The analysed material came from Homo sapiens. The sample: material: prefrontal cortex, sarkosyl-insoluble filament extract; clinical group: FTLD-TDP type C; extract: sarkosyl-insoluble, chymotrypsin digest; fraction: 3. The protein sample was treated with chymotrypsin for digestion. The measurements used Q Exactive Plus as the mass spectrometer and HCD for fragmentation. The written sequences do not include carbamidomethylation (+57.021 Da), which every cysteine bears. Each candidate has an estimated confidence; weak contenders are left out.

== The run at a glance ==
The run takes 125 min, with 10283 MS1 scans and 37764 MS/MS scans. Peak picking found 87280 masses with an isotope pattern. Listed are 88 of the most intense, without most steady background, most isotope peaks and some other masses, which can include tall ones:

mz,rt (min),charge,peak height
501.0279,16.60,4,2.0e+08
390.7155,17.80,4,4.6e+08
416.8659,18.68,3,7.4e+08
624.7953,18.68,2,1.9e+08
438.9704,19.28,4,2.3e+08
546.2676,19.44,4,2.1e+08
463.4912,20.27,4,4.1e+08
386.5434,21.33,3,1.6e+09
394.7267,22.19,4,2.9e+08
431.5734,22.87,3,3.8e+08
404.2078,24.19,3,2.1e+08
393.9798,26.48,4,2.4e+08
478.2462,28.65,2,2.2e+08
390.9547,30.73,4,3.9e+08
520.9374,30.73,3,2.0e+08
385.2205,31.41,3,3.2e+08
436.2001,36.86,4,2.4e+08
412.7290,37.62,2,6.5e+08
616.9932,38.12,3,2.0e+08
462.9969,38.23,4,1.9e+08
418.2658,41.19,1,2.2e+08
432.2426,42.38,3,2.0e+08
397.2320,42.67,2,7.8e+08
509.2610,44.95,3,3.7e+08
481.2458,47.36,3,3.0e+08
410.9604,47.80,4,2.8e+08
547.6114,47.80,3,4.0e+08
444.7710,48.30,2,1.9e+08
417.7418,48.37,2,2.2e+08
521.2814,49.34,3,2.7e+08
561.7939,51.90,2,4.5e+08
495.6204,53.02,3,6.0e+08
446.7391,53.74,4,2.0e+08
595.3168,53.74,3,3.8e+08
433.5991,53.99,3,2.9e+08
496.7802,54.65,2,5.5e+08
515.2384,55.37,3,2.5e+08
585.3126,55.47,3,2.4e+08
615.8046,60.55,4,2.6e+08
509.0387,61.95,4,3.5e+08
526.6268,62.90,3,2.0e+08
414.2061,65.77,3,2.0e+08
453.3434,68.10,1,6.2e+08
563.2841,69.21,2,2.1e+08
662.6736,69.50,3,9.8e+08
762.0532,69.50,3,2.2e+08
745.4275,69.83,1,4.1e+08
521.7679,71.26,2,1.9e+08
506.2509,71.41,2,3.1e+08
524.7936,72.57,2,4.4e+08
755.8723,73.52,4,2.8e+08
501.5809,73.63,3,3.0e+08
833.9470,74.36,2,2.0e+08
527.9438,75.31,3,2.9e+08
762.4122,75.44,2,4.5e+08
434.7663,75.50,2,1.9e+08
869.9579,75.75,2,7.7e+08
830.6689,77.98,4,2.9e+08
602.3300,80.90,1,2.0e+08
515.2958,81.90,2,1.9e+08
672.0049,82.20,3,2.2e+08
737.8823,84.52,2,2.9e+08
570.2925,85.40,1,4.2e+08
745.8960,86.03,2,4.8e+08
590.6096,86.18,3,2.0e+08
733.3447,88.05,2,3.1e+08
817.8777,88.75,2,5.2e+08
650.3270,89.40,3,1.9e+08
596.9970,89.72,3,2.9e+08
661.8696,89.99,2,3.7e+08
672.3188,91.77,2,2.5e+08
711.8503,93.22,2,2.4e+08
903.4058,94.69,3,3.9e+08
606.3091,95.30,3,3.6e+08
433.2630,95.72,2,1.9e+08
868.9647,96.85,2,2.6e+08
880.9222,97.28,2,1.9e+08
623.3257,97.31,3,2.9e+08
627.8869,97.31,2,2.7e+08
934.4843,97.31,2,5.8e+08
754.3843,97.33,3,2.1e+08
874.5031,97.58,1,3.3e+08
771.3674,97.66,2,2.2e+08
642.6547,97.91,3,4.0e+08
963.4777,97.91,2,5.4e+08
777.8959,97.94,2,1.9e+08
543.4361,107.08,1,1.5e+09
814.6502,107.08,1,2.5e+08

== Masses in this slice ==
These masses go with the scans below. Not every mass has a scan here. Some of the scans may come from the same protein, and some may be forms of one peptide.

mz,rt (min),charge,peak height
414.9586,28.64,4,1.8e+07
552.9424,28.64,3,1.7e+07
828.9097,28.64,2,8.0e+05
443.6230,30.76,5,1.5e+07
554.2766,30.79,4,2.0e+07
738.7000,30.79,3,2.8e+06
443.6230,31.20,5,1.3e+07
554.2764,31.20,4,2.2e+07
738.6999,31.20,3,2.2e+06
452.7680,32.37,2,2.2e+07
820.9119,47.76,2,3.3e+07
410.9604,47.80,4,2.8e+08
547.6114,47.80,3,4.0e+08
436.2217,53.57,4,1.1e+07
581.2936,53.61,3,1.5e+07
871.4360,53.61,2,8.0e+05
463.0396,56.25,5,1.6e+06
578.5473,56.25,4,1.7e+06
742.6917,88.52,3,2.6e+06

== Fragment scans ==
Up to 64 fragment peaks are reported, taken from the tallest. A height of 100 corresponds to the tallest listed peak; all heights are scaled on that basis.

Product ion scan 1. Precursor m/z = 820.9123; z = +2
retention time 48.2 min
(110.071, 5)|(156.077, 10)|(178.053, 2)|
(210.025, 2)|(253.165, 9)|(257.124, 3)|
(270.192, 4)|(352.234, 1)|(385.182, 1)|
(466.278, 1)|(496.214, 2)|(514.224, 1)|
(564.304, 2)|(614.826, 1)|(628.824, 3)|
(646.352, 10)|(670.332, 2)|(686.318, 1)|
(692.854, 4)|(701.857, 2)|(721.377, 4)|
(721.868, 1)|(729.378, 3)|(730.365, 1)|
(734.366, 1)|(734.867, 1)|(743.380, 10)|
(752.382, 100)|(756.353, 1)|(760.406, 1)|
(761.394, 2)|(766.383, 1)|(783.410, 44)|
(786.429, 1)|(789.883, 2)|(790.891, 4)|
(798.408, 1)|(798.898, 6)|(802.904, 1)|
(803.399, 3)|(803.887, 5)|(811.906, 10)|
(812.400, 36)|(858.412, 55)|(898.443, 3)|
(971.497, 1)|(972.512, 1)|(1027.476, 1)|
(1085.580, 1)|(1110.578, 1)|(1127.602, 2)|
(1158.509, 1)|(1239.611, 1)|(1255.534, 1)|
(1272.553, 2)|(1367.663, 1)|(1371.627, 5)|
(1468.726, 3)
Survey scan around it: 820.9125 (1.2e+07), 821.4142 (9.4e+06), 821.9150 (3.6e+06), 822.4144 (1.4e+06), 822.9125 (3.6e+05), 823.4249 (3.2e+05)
ID: IRVNMEDLREQTH (prob. 99%)
Protein: Septin-11 (SEPTIN11, Q9NVA2) (or a close relative)
Assigned peaks: 156.077 -> y1, 257.124 -> y2, 385.182 -> y3, 514.224 -> y4, 670.332 -> y5, 783.410 -> y6, 898.443 -> y7, 1027.476 -> y8, 1158.509 -> y9, 1272.553 -> y10, 1371.627 -> y11, 686.318 -> y11(2+), 270.192 -> b2, 743.380 -> b6, 858.412 -> b7, 971.497 -> b8, 1127.602 -> b9, 564.304 -> b9(2+), 628.824 -> b10(2+), 692.854 -> b11(2+), 496.214 -> y4-H2O, 766.383 -> y6-NH3, 1255.534 -> y10-NH3, 253.165 -> b2-NH3, 352.234 -> b3-NH3, 466.278 -> b4-NH3, 1110.578 -> b9-NH3, 1239.611 -> b10-NH3, 1367.663 -> b11-NH3, 1468.726 -> b12-NH3, 734.366 -> b12-H2O(2+), 734.867 -> b12-NH3(2+), 811.906 -> prec-H2O(2+), 812.400 -> prec-NH3(2+), 110.071 -> imm(H)

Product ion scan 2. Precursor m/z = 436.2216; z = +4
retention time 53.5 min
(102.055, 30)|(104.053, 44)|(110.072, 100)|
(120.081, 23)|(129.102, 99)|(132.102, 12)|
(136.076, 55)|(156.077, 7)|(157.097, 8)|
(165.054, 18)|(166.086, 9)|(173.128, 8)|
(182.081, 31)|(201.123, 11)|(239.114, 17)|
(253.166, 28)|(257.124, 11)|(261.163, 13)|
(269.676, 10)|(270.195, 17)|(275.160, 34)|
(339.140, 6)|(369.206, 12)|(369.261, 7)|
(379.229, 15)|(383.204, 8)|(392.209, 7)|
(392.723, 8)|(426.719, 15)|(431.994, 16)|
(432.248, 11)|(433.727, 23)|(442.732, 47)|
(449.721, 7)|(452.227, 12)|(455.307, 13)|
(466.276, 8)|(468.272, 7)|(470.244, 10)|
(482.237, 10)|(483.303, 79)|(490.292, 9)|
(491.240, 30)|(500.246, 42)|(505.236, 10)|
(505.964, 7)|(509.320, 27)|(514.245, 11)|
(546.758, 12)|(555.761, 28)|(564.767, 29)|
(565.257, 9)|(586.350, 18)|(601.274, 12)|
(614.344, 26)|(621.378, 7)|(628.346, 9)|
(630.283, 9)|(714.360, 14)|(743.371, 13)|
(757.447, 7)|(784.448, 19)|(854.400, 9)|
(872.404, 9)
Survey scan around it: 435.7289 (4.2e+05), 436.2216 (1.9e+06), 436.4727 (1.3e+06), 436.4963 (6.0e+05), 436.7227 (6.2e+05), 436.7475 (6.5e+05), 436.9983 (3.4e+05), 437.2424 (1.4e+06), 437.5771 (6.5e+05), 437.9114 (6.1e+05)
Against scan 1, this peptide measures about 101.05 Da heavier. Recurring here: scan 1's b2. Moved by the same mass, divided by the ion's charge: scan 1's b11(2+) to 743.371 (b12(2+) here), y1 to 257.124 (y2 here).
ID: IRVNMEDLREQTHT (prob. 99%)
Protein: Septin-11 (SEPTIN11, Q9NVA2) (or a close relative)
Assigned peaks: 257.124 -> y2, 442.732 -> y7(2+), 500.246 -> y8(2+), 564.767 -> y9(2+), 630.283 -> y10(2+), 270.195 -> b2, 369.261 -> b3, 483.303 -> b4, 614.344 -> b5, 743.371 -> b12(2+), 102.055 -> y1-H2O, 239.114 -> y2-H2O, 433.727 -> y7-H2O(2+), 491.240 -> y8-H2O(2+), 555.761 -> y9-H2O(2+), 253.166 -> b2-NH3, 466.276 -> b4-NH3, 455.307 -> a4, 586.350 -> a5, 104.053 -> imm(M), 110.072 -> imm(H)

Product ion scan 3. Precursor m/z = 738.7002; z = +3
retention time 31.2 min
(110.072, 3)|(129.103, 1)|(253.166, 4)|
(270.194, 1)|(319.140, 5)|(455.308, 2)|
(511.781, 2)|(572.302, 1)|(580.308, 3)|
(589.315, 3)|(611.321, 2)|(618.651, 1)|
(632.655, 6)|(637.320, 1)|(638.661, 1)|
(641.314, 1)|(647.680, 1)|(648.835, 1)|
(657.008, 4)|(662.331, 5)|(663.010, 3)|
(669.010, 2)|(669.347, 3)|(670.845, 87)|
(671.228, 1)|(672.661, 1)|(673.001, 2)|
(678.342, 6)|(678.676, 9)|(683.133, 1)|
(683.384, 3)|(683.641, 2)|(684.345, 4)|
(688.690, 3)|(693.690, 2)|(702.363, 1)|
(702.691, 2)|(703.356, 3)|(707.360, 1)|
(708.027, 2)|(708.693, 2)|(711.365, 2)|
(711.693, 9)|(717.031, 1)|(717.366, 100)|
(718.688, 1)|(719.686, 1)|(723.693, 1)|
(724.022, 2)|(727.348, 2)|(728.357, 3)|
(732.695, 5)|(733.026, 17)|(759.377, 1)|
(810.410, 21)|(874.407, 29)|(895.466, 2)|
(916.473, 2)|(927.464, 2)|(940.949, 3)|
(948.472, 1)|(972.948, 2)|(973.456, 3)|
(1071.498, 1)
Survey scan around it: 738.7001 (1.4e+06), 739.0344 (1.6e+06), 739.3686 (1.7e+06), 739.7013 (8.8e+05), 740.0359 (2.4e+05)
ID: IRVNM(ox)EDLREQTHTRHY (prob. 90%)
Protein: Septin-11 (SEPTIN11, Q9NVA2) (or a close relative)
Assigned peaks: 319.140 -> y2, 1071.498 -> y8, 670.845 -> y10(2+), 728.357 -> y11(2+), 972.948 -> y15(2+), 270.194 -> b2, 759.377 -> b6, 874.407 -> b7, 572.302 -> b9(2+), 948.472 -> b15(2+), 662.331 -> y10-NH3(2+), 940.949 -> y15-CH4SO(2+), 253.166 -> b2-NH3, 810.410 -> b7-CH4SO, 717.366 -> prec-CH4SO(3+), 732.695 -> prec-H2O(3+), 733.026 -> prec-NH3(3+), 110.072 -> imm(H), 973.456 -> y15(2+) iso1

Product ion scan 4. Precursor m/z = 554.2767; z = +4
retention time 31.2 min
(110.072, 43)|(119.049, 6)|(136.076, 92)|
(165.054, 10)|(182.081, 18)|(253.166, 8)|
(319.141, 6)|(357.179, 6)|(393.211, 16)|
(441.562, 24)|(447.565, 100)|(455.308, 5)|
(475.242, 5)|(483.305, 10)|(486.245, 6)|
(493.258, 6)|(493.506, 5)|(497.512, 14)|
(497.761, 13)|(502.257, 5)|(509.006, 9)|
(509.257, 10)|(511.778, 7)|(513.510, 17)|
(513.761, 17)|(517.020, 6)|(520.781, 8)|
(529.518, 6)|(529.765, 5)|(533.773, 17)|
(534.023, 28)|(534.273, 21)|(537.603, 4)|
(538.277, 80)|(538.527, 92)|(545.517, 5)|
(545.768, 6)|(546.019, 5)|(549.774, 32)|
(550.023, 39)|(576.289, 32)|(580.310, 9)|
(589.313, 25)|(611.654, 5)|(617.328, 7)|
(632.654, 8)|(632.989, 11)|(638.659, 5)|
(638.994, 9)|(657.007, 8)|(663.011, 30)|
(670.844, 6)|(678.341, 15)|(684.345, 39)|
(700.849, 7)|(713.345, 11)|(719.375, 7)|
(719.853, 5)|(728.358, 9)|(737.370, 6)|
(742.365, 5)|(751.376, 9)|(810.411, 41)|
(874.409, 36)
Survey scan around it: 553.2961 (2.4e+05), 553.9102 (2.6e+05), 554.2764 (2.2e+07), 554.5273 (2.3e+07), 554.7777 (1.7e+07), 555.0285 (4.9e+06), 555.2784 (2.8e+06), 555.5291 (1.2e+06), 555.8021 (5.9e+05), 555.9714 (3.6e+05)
The same neutral mass as scan 3, at another charge and at about the same time. Recurring here: scan 3's b7, y2, y10(2+) and y11(2+).
ID: IRVNM(ox)EDLREQTHTRHY (prob. 99%)
Protein: Septin-11 (SEPTIN11, Q9NVA2) (or a close relative)
Assigned peaks: 182.081 -> y1, 319.141 -> y2, 475.242 -> y3, 576.289 -> y4, 713.345 -> y5, 357.179 -> y5(2+), 670.844 -> y10(2+), 447.565 -> y10(3+), 728.358 -> y11(2+), 483.305 -> b4, 874.409 -> b7, 700.849 -> b11(2+), 751.376 -> b12(2+), 632.654 -> b15(3+), 678.341 -> b16(3+), 253.166 -> b2-NH3, 810.411 -> b7-CH4SO, 455.308 -> a4, 538.277 -> prec-CH4SO(4+), 549.774 -> prec-H2O(4+), 550.023 -> prec-NH3(4+), 110.072 -> imm(H), 136.076 -> imm(Y), 538.527 -> prec-CH4SO(4+) iso1, 632.989 -> b15(3+) iso1

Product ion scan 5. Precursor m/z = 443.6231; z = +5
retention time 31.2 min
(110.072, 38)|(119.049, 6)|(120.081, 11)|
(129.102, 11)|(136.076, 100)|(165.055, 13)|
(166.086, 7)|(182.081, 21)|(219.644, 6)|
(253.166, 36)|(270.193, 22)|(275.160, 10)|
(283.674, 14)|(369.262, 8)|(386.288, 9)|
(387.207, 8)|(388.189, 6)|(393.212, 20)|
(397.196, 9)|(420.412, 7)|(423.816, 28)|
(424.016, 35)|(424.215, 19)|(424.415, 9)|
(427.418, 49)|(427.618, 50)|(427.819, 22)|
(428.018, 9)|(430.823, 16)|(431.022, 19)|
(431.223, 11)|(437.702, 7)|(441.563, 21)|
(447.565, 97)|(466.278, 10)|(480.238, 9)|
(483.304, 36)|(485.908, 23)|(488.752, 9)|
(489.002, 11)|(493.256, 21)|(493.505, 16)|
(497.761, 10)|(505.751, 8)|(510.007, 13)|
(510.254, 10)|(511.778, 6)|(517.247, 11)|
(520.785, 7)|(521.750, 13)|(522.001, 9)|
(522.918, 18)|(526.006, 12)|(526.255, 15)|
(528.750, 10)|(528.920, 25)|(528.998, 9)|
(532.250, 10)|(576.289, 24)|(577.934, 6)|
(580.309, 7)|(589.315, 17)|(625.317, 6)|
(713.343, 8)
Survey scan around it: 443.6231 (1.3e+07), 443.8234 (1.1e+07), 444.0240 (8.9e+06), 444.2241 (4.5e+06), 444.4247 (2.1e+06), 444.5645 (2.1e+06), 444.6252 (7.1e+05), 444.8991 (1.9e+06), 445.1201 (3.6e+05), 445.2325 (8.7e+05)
Same neutral mass as scan 4, at another charge and at about the same time. Recurring here: that scan's b4, y1, y4, y5 and y10(3+).
ID: IRVNM(ox)EDLREQTHTRHY (prob. 99%)
Protein: Septin-11 (SEPTIN11, Q9NVA2) (or a close relative)
Assigned peaks: 182.081 -> y1, 576.289 -> y4, 713.343 -> y5, 447.565 -> y10(3+), 485.908 -> y11(3+), 528.920 -> y12(3+), 577.934 -> y13(3+), 270.193 -> b2, 369.262 -> b3, 483.304 -> b4, 253.166 -> b2-NH3, 466.278 -> b4-NH3, 430.823 -> prec-CH4SO(5+), 110.072 -> imm(H), 136.076 -> imm(Y), 431.022 -> prec-CH4SO(5+) iso1, 431.223 -> prec-CH4SO(5+) iso2

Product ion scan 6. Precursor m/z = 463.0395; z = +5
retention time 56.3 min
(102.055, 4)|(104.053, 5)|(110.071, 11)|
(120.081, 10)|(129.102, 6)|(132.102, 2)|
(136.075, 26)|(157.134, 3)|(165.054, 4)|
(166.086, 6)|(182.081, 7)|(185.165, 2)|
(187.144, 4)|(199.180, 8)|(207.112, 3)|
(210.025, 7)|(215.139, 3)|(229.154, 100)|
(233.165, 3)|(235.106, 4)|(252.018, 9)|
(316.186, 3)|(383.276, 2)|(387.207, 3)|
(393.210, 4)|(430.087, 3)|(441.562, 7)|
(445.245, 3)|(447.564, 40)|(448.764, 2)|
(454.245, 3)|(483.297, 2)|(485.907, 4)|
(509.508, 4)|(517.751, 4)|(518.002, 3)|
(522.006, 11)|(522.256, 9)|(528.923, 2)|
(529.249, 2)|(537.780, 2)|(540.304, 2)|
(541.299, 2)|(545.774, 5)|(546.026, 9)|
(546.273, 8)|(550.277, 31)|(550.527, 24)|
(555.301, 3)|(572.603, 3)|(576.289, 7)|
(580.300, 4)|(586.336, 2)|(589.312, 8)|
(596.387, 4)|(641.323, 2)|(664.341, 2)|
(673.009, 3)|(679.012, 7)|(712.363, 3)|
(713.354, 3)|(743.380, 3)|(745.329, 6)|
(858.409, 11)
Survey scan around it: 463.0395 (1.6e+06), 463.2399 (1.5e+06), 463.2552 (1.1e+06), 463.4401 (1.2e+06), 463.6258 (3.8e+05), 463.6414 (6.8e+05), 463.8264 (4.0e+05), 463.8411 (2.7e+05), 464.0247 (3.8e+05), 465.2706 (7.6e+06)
Compared with scan 5, the neutral mass is about 97.08 Da heavier. Shared peaks include scan 5's y1, y4, y5, y10(3+), y11(3+) and y12(3+).
ID: LIRVNMEDLREQTHTRHY (prob. 90%)
Protein: Septin-11 (SEPTIN11, Q9NVA2) (or a close relative)
Assigned peaks: 182.081 -> y1, 576.289 -> y4, 713.354 -> y5, 447.564 -> y10(3+), 485.907 -> y11(3+), 528.923 -> y12(3+), 572.603 -> y13(3+), 383.276 -> b3, 596.387 -> b5, 233.165 -> b4-NH3(2+), 199.180 -> a2, 102.055 -> imm(E), 104.053 -> imm(M), 110.071 -> imm(H), 136.075 -> imm(Y)

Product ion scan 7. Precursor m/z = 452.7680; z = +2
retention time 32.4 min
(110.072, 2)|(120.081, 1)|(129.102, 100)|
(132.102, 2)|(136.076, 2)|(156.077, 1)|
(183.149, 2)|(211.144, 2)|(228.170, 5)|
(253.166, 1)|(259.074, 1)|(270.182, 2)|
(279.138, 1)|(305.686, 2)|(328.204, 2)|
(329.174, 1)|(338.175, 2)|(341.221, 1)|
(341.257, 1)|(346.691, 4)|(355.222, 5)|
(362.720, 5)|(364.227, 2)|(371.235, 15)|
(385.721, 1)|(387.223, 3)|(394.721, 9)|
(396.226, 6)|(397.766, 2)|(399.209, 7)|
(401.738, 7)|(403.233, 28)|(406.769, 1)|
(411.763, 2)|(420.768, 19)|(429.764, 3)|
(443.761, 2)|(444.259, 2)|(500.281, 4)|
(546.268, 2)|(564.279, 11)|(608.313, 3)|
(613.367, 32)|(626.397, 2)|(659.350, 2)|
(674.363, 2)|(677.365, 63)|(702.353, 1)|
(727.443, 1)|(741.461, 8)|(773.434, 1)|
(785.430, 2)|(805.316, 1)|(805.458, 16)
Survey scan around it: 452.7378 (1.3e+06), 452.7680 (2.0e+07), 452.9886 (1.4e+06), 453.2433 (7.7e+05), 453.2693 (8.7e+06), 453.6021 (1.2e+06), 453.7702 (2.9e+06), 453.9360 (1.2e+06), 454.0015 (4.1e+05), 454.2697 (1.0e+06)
ID: VKLREM(ox)L (prob. 95%)
Protein: Septin-11 (SEPTIN11, Q9NVA2) (or a close relative)
Assigned peaks: 132.102 -> y1, 279.138 -> y2, 564.279 -> y4, 677.365 -> y5, 805.458 -> y6, 403.233 -> y6(2+), 228.170 -> b2, 341.257 -> b3, 626.397 -> b5, 773.434 -> b6, 387.223 -> b6(2+), 500.281 -> y4-CH4SO, 546.268 -> y4-H2O, 613.367 -> y5-CH4SO, 659.350 -> y5-H2O, 741.461 -> y6-CH4SO, 371.235 -> y6-CH4SO(2+), 394.721 -> y6-NH3(2+), 211.144 -> b2-NH3, 420.768 -> prec-CH4SO(2+), 443.761 -> prec-H2O(2+), 444.259 -> prec-NH3(2+)

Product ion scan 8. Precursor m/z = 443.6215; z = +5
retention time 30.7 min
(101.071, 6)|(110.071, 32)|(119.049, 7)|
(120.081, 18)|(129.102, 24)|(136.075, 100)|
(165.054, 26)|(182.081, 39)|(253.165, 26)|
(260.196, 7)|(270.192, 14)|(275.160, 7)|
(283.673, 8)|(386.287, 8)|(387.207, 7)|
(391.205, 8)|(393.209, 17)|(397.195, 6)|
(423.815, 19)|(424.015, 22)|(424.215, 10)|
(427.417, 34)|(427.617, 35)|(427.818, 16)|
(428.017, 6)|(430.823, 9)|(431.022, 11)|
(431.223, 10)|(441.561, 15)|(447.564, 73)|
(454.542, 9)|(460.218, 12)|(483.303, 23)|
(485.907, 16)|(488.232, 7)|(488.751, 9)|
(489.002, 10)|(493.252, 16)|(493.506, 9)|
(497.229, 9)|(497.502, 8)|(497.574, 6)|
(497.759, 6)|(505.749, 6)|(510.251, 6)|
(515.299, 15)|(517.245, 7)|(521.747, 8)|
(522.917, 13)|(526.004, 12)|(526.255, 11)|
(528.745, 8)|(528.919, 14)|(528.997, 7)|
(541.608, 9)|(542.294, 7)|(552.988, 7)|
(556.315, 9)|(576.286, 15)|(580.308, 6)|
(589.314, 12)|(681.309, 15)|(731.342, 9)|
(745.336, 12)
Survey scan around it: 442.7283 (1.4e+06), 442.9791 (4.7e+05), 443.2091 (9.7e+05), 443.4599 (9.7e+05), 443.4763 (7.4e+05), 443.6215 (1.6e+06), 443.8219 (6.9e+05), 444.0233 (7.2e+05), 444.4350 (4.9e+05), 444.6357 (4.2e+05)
Same neutral mass as scan 4, at another charge. Recurring here: scan 4's b4, y1, y4 and y10(3+).
ID: IRVNM(ox)EDLREQTHTRHY (prob. 90%)
Protein: Septin-11 (SEPTIN11, Q9NVA2) (or a close relative)
Assigned peaks: 182.081 -> y1, 576.286 -> y4, 447.564 -> y10(3+), 485.907 -> y11(3+), 528.919 -> y12(3+), 270.192 -> b2, 483.303 -> b4, 253.165 -> b2-NH3, 430.823 -> prec-CH4SO(5+), 101.071 -> imm(Q), 110.071 -> imm(H), 136.075 -> imm(Y), 431.022 -> prec-CH4SO(5+) iso1, 431.223 -> prec-CH4SO(5+) iso2

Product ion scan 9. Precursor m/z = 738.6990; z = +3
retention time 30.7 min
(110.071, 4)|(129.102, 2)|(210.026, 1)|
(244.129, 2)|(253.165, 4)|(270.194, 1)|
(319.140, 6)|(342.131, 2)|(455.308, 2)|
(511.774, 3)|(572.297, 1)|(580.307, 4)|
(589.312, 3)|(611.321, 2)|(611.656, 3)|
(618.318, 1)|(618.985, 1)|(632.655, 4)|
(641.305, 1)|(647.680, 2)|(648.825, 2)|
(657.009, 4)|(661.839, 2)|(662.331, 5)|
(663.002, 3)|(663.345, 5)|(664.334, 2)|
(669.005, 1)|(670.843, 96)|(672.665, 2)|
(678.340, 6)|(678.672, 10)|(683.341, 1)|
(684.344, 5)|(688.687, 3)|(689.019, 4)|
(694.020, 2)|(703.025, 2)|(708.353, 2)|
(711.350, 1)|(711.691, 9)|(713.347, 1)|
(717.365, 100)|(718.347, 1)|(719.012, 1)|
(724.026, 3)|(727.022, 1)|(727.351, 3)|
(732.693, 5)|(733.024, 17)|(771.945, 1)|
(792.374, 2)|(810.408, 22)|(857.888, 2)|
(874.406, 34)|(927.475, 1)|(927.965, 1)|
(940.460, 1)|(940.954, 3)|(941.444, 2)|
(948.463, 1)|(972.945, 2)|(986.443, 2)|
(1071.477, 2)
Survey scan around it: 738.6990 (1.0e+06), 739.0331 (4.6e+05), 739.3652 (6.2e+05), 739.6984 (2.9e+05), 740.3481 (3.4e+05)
Same neutral mass as scan 4, at another charge and at about the same time. The peaks in common include that scan's b7, y2, y5 and y10(2+).
ID: IRVNM(ox)EDLREQTHTRHY (prob. 90%)
Protein: Septin-11 (SEPTIN11, Q9NVA2) (or a close relative)
Assigned peaks: 319.140 -> y2, 713.347 -> y5, 1071.477 -> y8, 670.843 -> y10(2+), 972.945 -> y15(2+), 270.194 -> b2, 874.406 -> b7, 572.297 -> b9(2+), 948.463 -> b15(2+), 661.839 -> y10-H2O(2+), 662.331 -> y10-NH3(2+), 857.888 -> y13-NH3(2+), 940.954 -> y15-CH4SO(2+), 253.165 -> b2-NH3, 810.408 -> b7-CH4SO, 717.365 -> prec-CH4SO(3+), 732.693 -> prec-H2O(3+), 733.024 -> prec-NH3(3+), 110.071 -> imm(H)

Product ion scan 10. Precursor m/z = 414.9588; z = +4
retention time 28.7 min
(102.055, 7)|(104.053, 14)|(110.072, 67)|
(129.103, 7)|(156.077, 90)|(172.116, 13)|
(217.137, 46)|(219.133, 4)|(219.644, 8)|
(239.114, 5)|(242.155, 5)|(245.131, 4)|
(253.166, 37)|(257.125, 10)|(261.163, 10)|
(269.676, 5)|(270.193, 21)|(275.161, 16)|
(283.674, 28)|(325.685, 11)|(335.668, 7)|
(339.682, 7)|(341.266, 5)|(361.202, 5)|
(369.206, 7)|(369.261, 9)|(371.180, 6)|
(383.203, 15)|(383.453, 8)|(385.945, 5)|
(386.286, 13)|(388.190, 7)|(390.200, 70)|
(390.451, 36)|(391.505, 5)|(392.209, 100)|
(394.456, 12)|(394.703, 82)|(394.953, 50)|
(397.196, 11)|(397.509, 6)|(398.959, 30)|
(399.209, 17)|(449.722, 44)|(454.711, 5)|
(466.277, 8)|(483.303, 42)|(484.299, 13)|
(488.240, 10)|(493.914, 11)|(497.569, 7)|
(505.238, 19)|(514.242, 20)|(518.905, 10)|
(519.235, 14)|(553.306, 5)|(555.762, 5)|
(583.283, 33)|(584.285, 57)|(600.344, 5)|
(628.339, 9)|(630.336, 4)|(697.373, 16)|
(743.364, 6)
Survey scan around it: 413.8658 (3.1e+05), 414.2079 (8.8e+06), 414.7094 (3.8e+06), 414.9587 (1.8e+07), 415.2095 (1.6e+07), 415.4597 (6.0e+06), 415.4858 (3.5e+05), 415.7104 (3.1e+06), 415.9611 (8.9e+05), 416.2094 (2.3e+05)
Compared with scan 1, the neutral mass is about 16.00 Da heavier. Recurring here: scan 1's b2, y1 and y2.
ID: IRVNM(ox)EDLREQTH (prob. 99%)
Protein: Septin-11 (SEPTIN11, Q9NVA2) (or a close relative)
Assigned peaks: 156.077 -> y1, 257.125 -> y2, 335.668 -> y5(2+), 392.209 -> y6(2+), 449.722 -> y7(2+), 514.242 -> y8(2+), 270.193 -> b2, 369.261 -> b3, 483.303 -> b4, 242.155 -> b4(2+), 630.336 -> b5, 239.114 -> y2-H2O, 383.203 -> y6-H2O(2+), 505.238 -> y8-H2O(2+), 253.166 -> b2-NH3, 466.277 -> b4-NH3, 341.266 -> a3, 398.959 -> prec-CH4SO(4+), 102.055 -> imm(E), 104.053 -> imm(M), 110.072 -> imm(H), 399.209 -> prec-CH4SO(4+) iso1

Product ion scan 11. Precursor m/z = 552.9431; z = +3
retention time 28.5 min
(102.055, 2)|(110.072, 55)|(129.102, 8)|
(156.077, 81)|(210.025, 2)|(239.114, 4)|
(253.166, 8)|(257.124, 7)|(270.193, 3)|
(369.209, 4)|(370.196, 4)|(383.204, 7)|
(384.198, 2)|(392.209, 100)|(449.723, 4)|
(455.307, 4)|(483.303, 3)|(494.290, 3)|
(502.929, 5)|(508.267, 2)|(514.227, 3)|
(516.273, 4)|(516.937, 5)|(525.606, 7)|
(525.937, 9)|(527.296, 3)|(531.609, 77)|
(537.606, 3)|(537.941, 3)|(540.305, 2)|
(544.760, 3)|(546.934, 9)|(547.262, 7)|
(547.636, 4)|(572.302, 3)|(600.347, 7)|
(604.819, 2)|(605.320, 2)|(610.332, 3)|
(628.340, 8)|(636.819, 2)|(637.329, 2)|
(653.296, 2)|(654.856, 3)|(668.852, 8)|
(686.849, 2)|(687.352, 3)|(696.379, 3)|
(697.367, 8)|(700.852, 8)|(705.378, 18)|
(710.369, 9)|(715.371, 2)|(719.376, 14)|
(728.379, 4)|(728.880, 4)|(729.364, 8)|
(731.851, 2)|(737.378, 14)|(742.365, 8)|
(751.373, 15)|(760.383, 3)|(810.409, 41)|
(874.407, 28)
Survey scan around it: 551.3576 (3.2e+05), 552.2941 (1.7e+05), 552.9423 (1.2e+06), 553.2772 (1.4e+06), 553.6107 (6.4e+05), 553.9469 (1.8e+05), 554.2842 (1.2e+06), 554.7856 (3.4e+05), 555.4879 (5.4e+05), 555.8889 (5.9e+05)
Same neutral mass as scan 10, at another charge and at about the same time. The peaks in common include scan 10's b2, b4, y1, y2, y6(2+) and y7(2+).
ID: IRVNM(ox)EDLREQTH (prob. 99%)
Protein: Septin-11 (SEPTIN11, Q9NVA2) (or a close relative)
Assigned peaks: 156.077 -> y1, 257.124 -> y2, 514.227 -> y4, 392.209 -> y6(2+), 449.723 -> y7(2+), 270.193 -> b2, 483.303 -> b4, 874.407 -> b7, 572.302 -> b9(2+), 636.819 -> b10(2+), 700.852 -> b11(2+), 751.373 -> b12(2+), 239.114 -> y2-H2O, 653.296 -> y5-NH3, 383.204 -> y6-H2O(2+), 253.166 -> b2-NH3, 810.409 -> b7-CH4SO, 455.307 -> a4, 531.609 -> prec-CH4SO(3+), 546.934 -> prec-H2O(3+), 547.262 -> prec-NH3(3+), 527.296 -> internal LREQ, 102.055 -> imm(E), 110.072 -> imm(H)

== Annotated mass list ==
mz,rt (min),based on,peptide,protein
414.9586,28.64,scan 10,IRVNM(ox)EDLREQTH,SEPTIN11 (or a close relative)
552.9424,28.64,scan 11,IRVNM(ox)EDLREQTH,SEPTIN11 (or a close relative)
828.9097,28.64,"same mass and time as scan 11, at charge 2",IRVNM(ox)EDLREQTH,SEPTIN11 (or a close relative)
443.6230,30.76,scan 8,IRVNM(ox)EDLREQTHTRHY,SEPTIN11 (or a close relative)
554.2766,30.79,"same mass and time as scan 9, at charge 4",IRVNM(ox)EDLREQTHTRHY,SEPTIN11 (or a close relative)
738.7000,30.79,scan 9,IRVNM(ox)EDLREQTHTRHY,SEPTIN11 (or a close relative)
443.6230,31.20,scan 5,IRVNM(ox)EDLREQTHTRHY,SEPTIN11 (or a close relative)
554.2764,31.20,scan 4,IRVNM(ox)EDLREQTHTRHY,SEPTIN11 (or a close relative)
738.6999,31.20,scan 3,IRVNM(ox)EDLREQTHTRHY,SEPTIN11 (or a close relative)
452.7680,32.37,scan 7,VKLREM(ox)L,SEPTIN11 (or a close relative)
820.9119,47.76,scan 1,IRVNMEDLREQTH,SEPTIN11 (or a close relative)
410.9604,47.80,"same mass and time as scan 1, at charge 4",IRVNMEDLREQTH,SEPTIN11 (or a close relative)
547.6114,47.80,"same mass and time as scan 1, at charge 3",IRVNMEDLREQTH,SEPTIN11 (or a close relative)
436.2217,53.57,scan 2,IRVNMEDLREQTHT,SEPTIN11 (or a close relative)
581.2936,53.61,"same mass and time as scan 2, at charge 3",IRVNMEDLREQTHT,SEPTIN11 (or a close relative)
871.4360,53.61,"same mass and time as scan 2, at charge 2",IRVNMEDLREQTHT,SEPTIN11 (or a close relative)
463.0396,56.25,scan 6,LIRVNMEDLREQTHTRHY,SEPTIN11 (or a close relative)
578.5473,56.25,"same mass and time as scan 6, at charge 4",LIRVNMEDLREQTHTRHY,SEPTIN11 (or a close relative)
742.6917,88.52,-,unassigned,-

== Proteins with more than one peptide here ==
- Scans 1, 2, 3, 4, 5, 6, 7, 8, 9, 10 and 11: 5 peptides of Septin-11 (SEPTIN11, Q9NVA2). These scans cover residues 271-294 of its 429 residues. Each could also come from a close relative.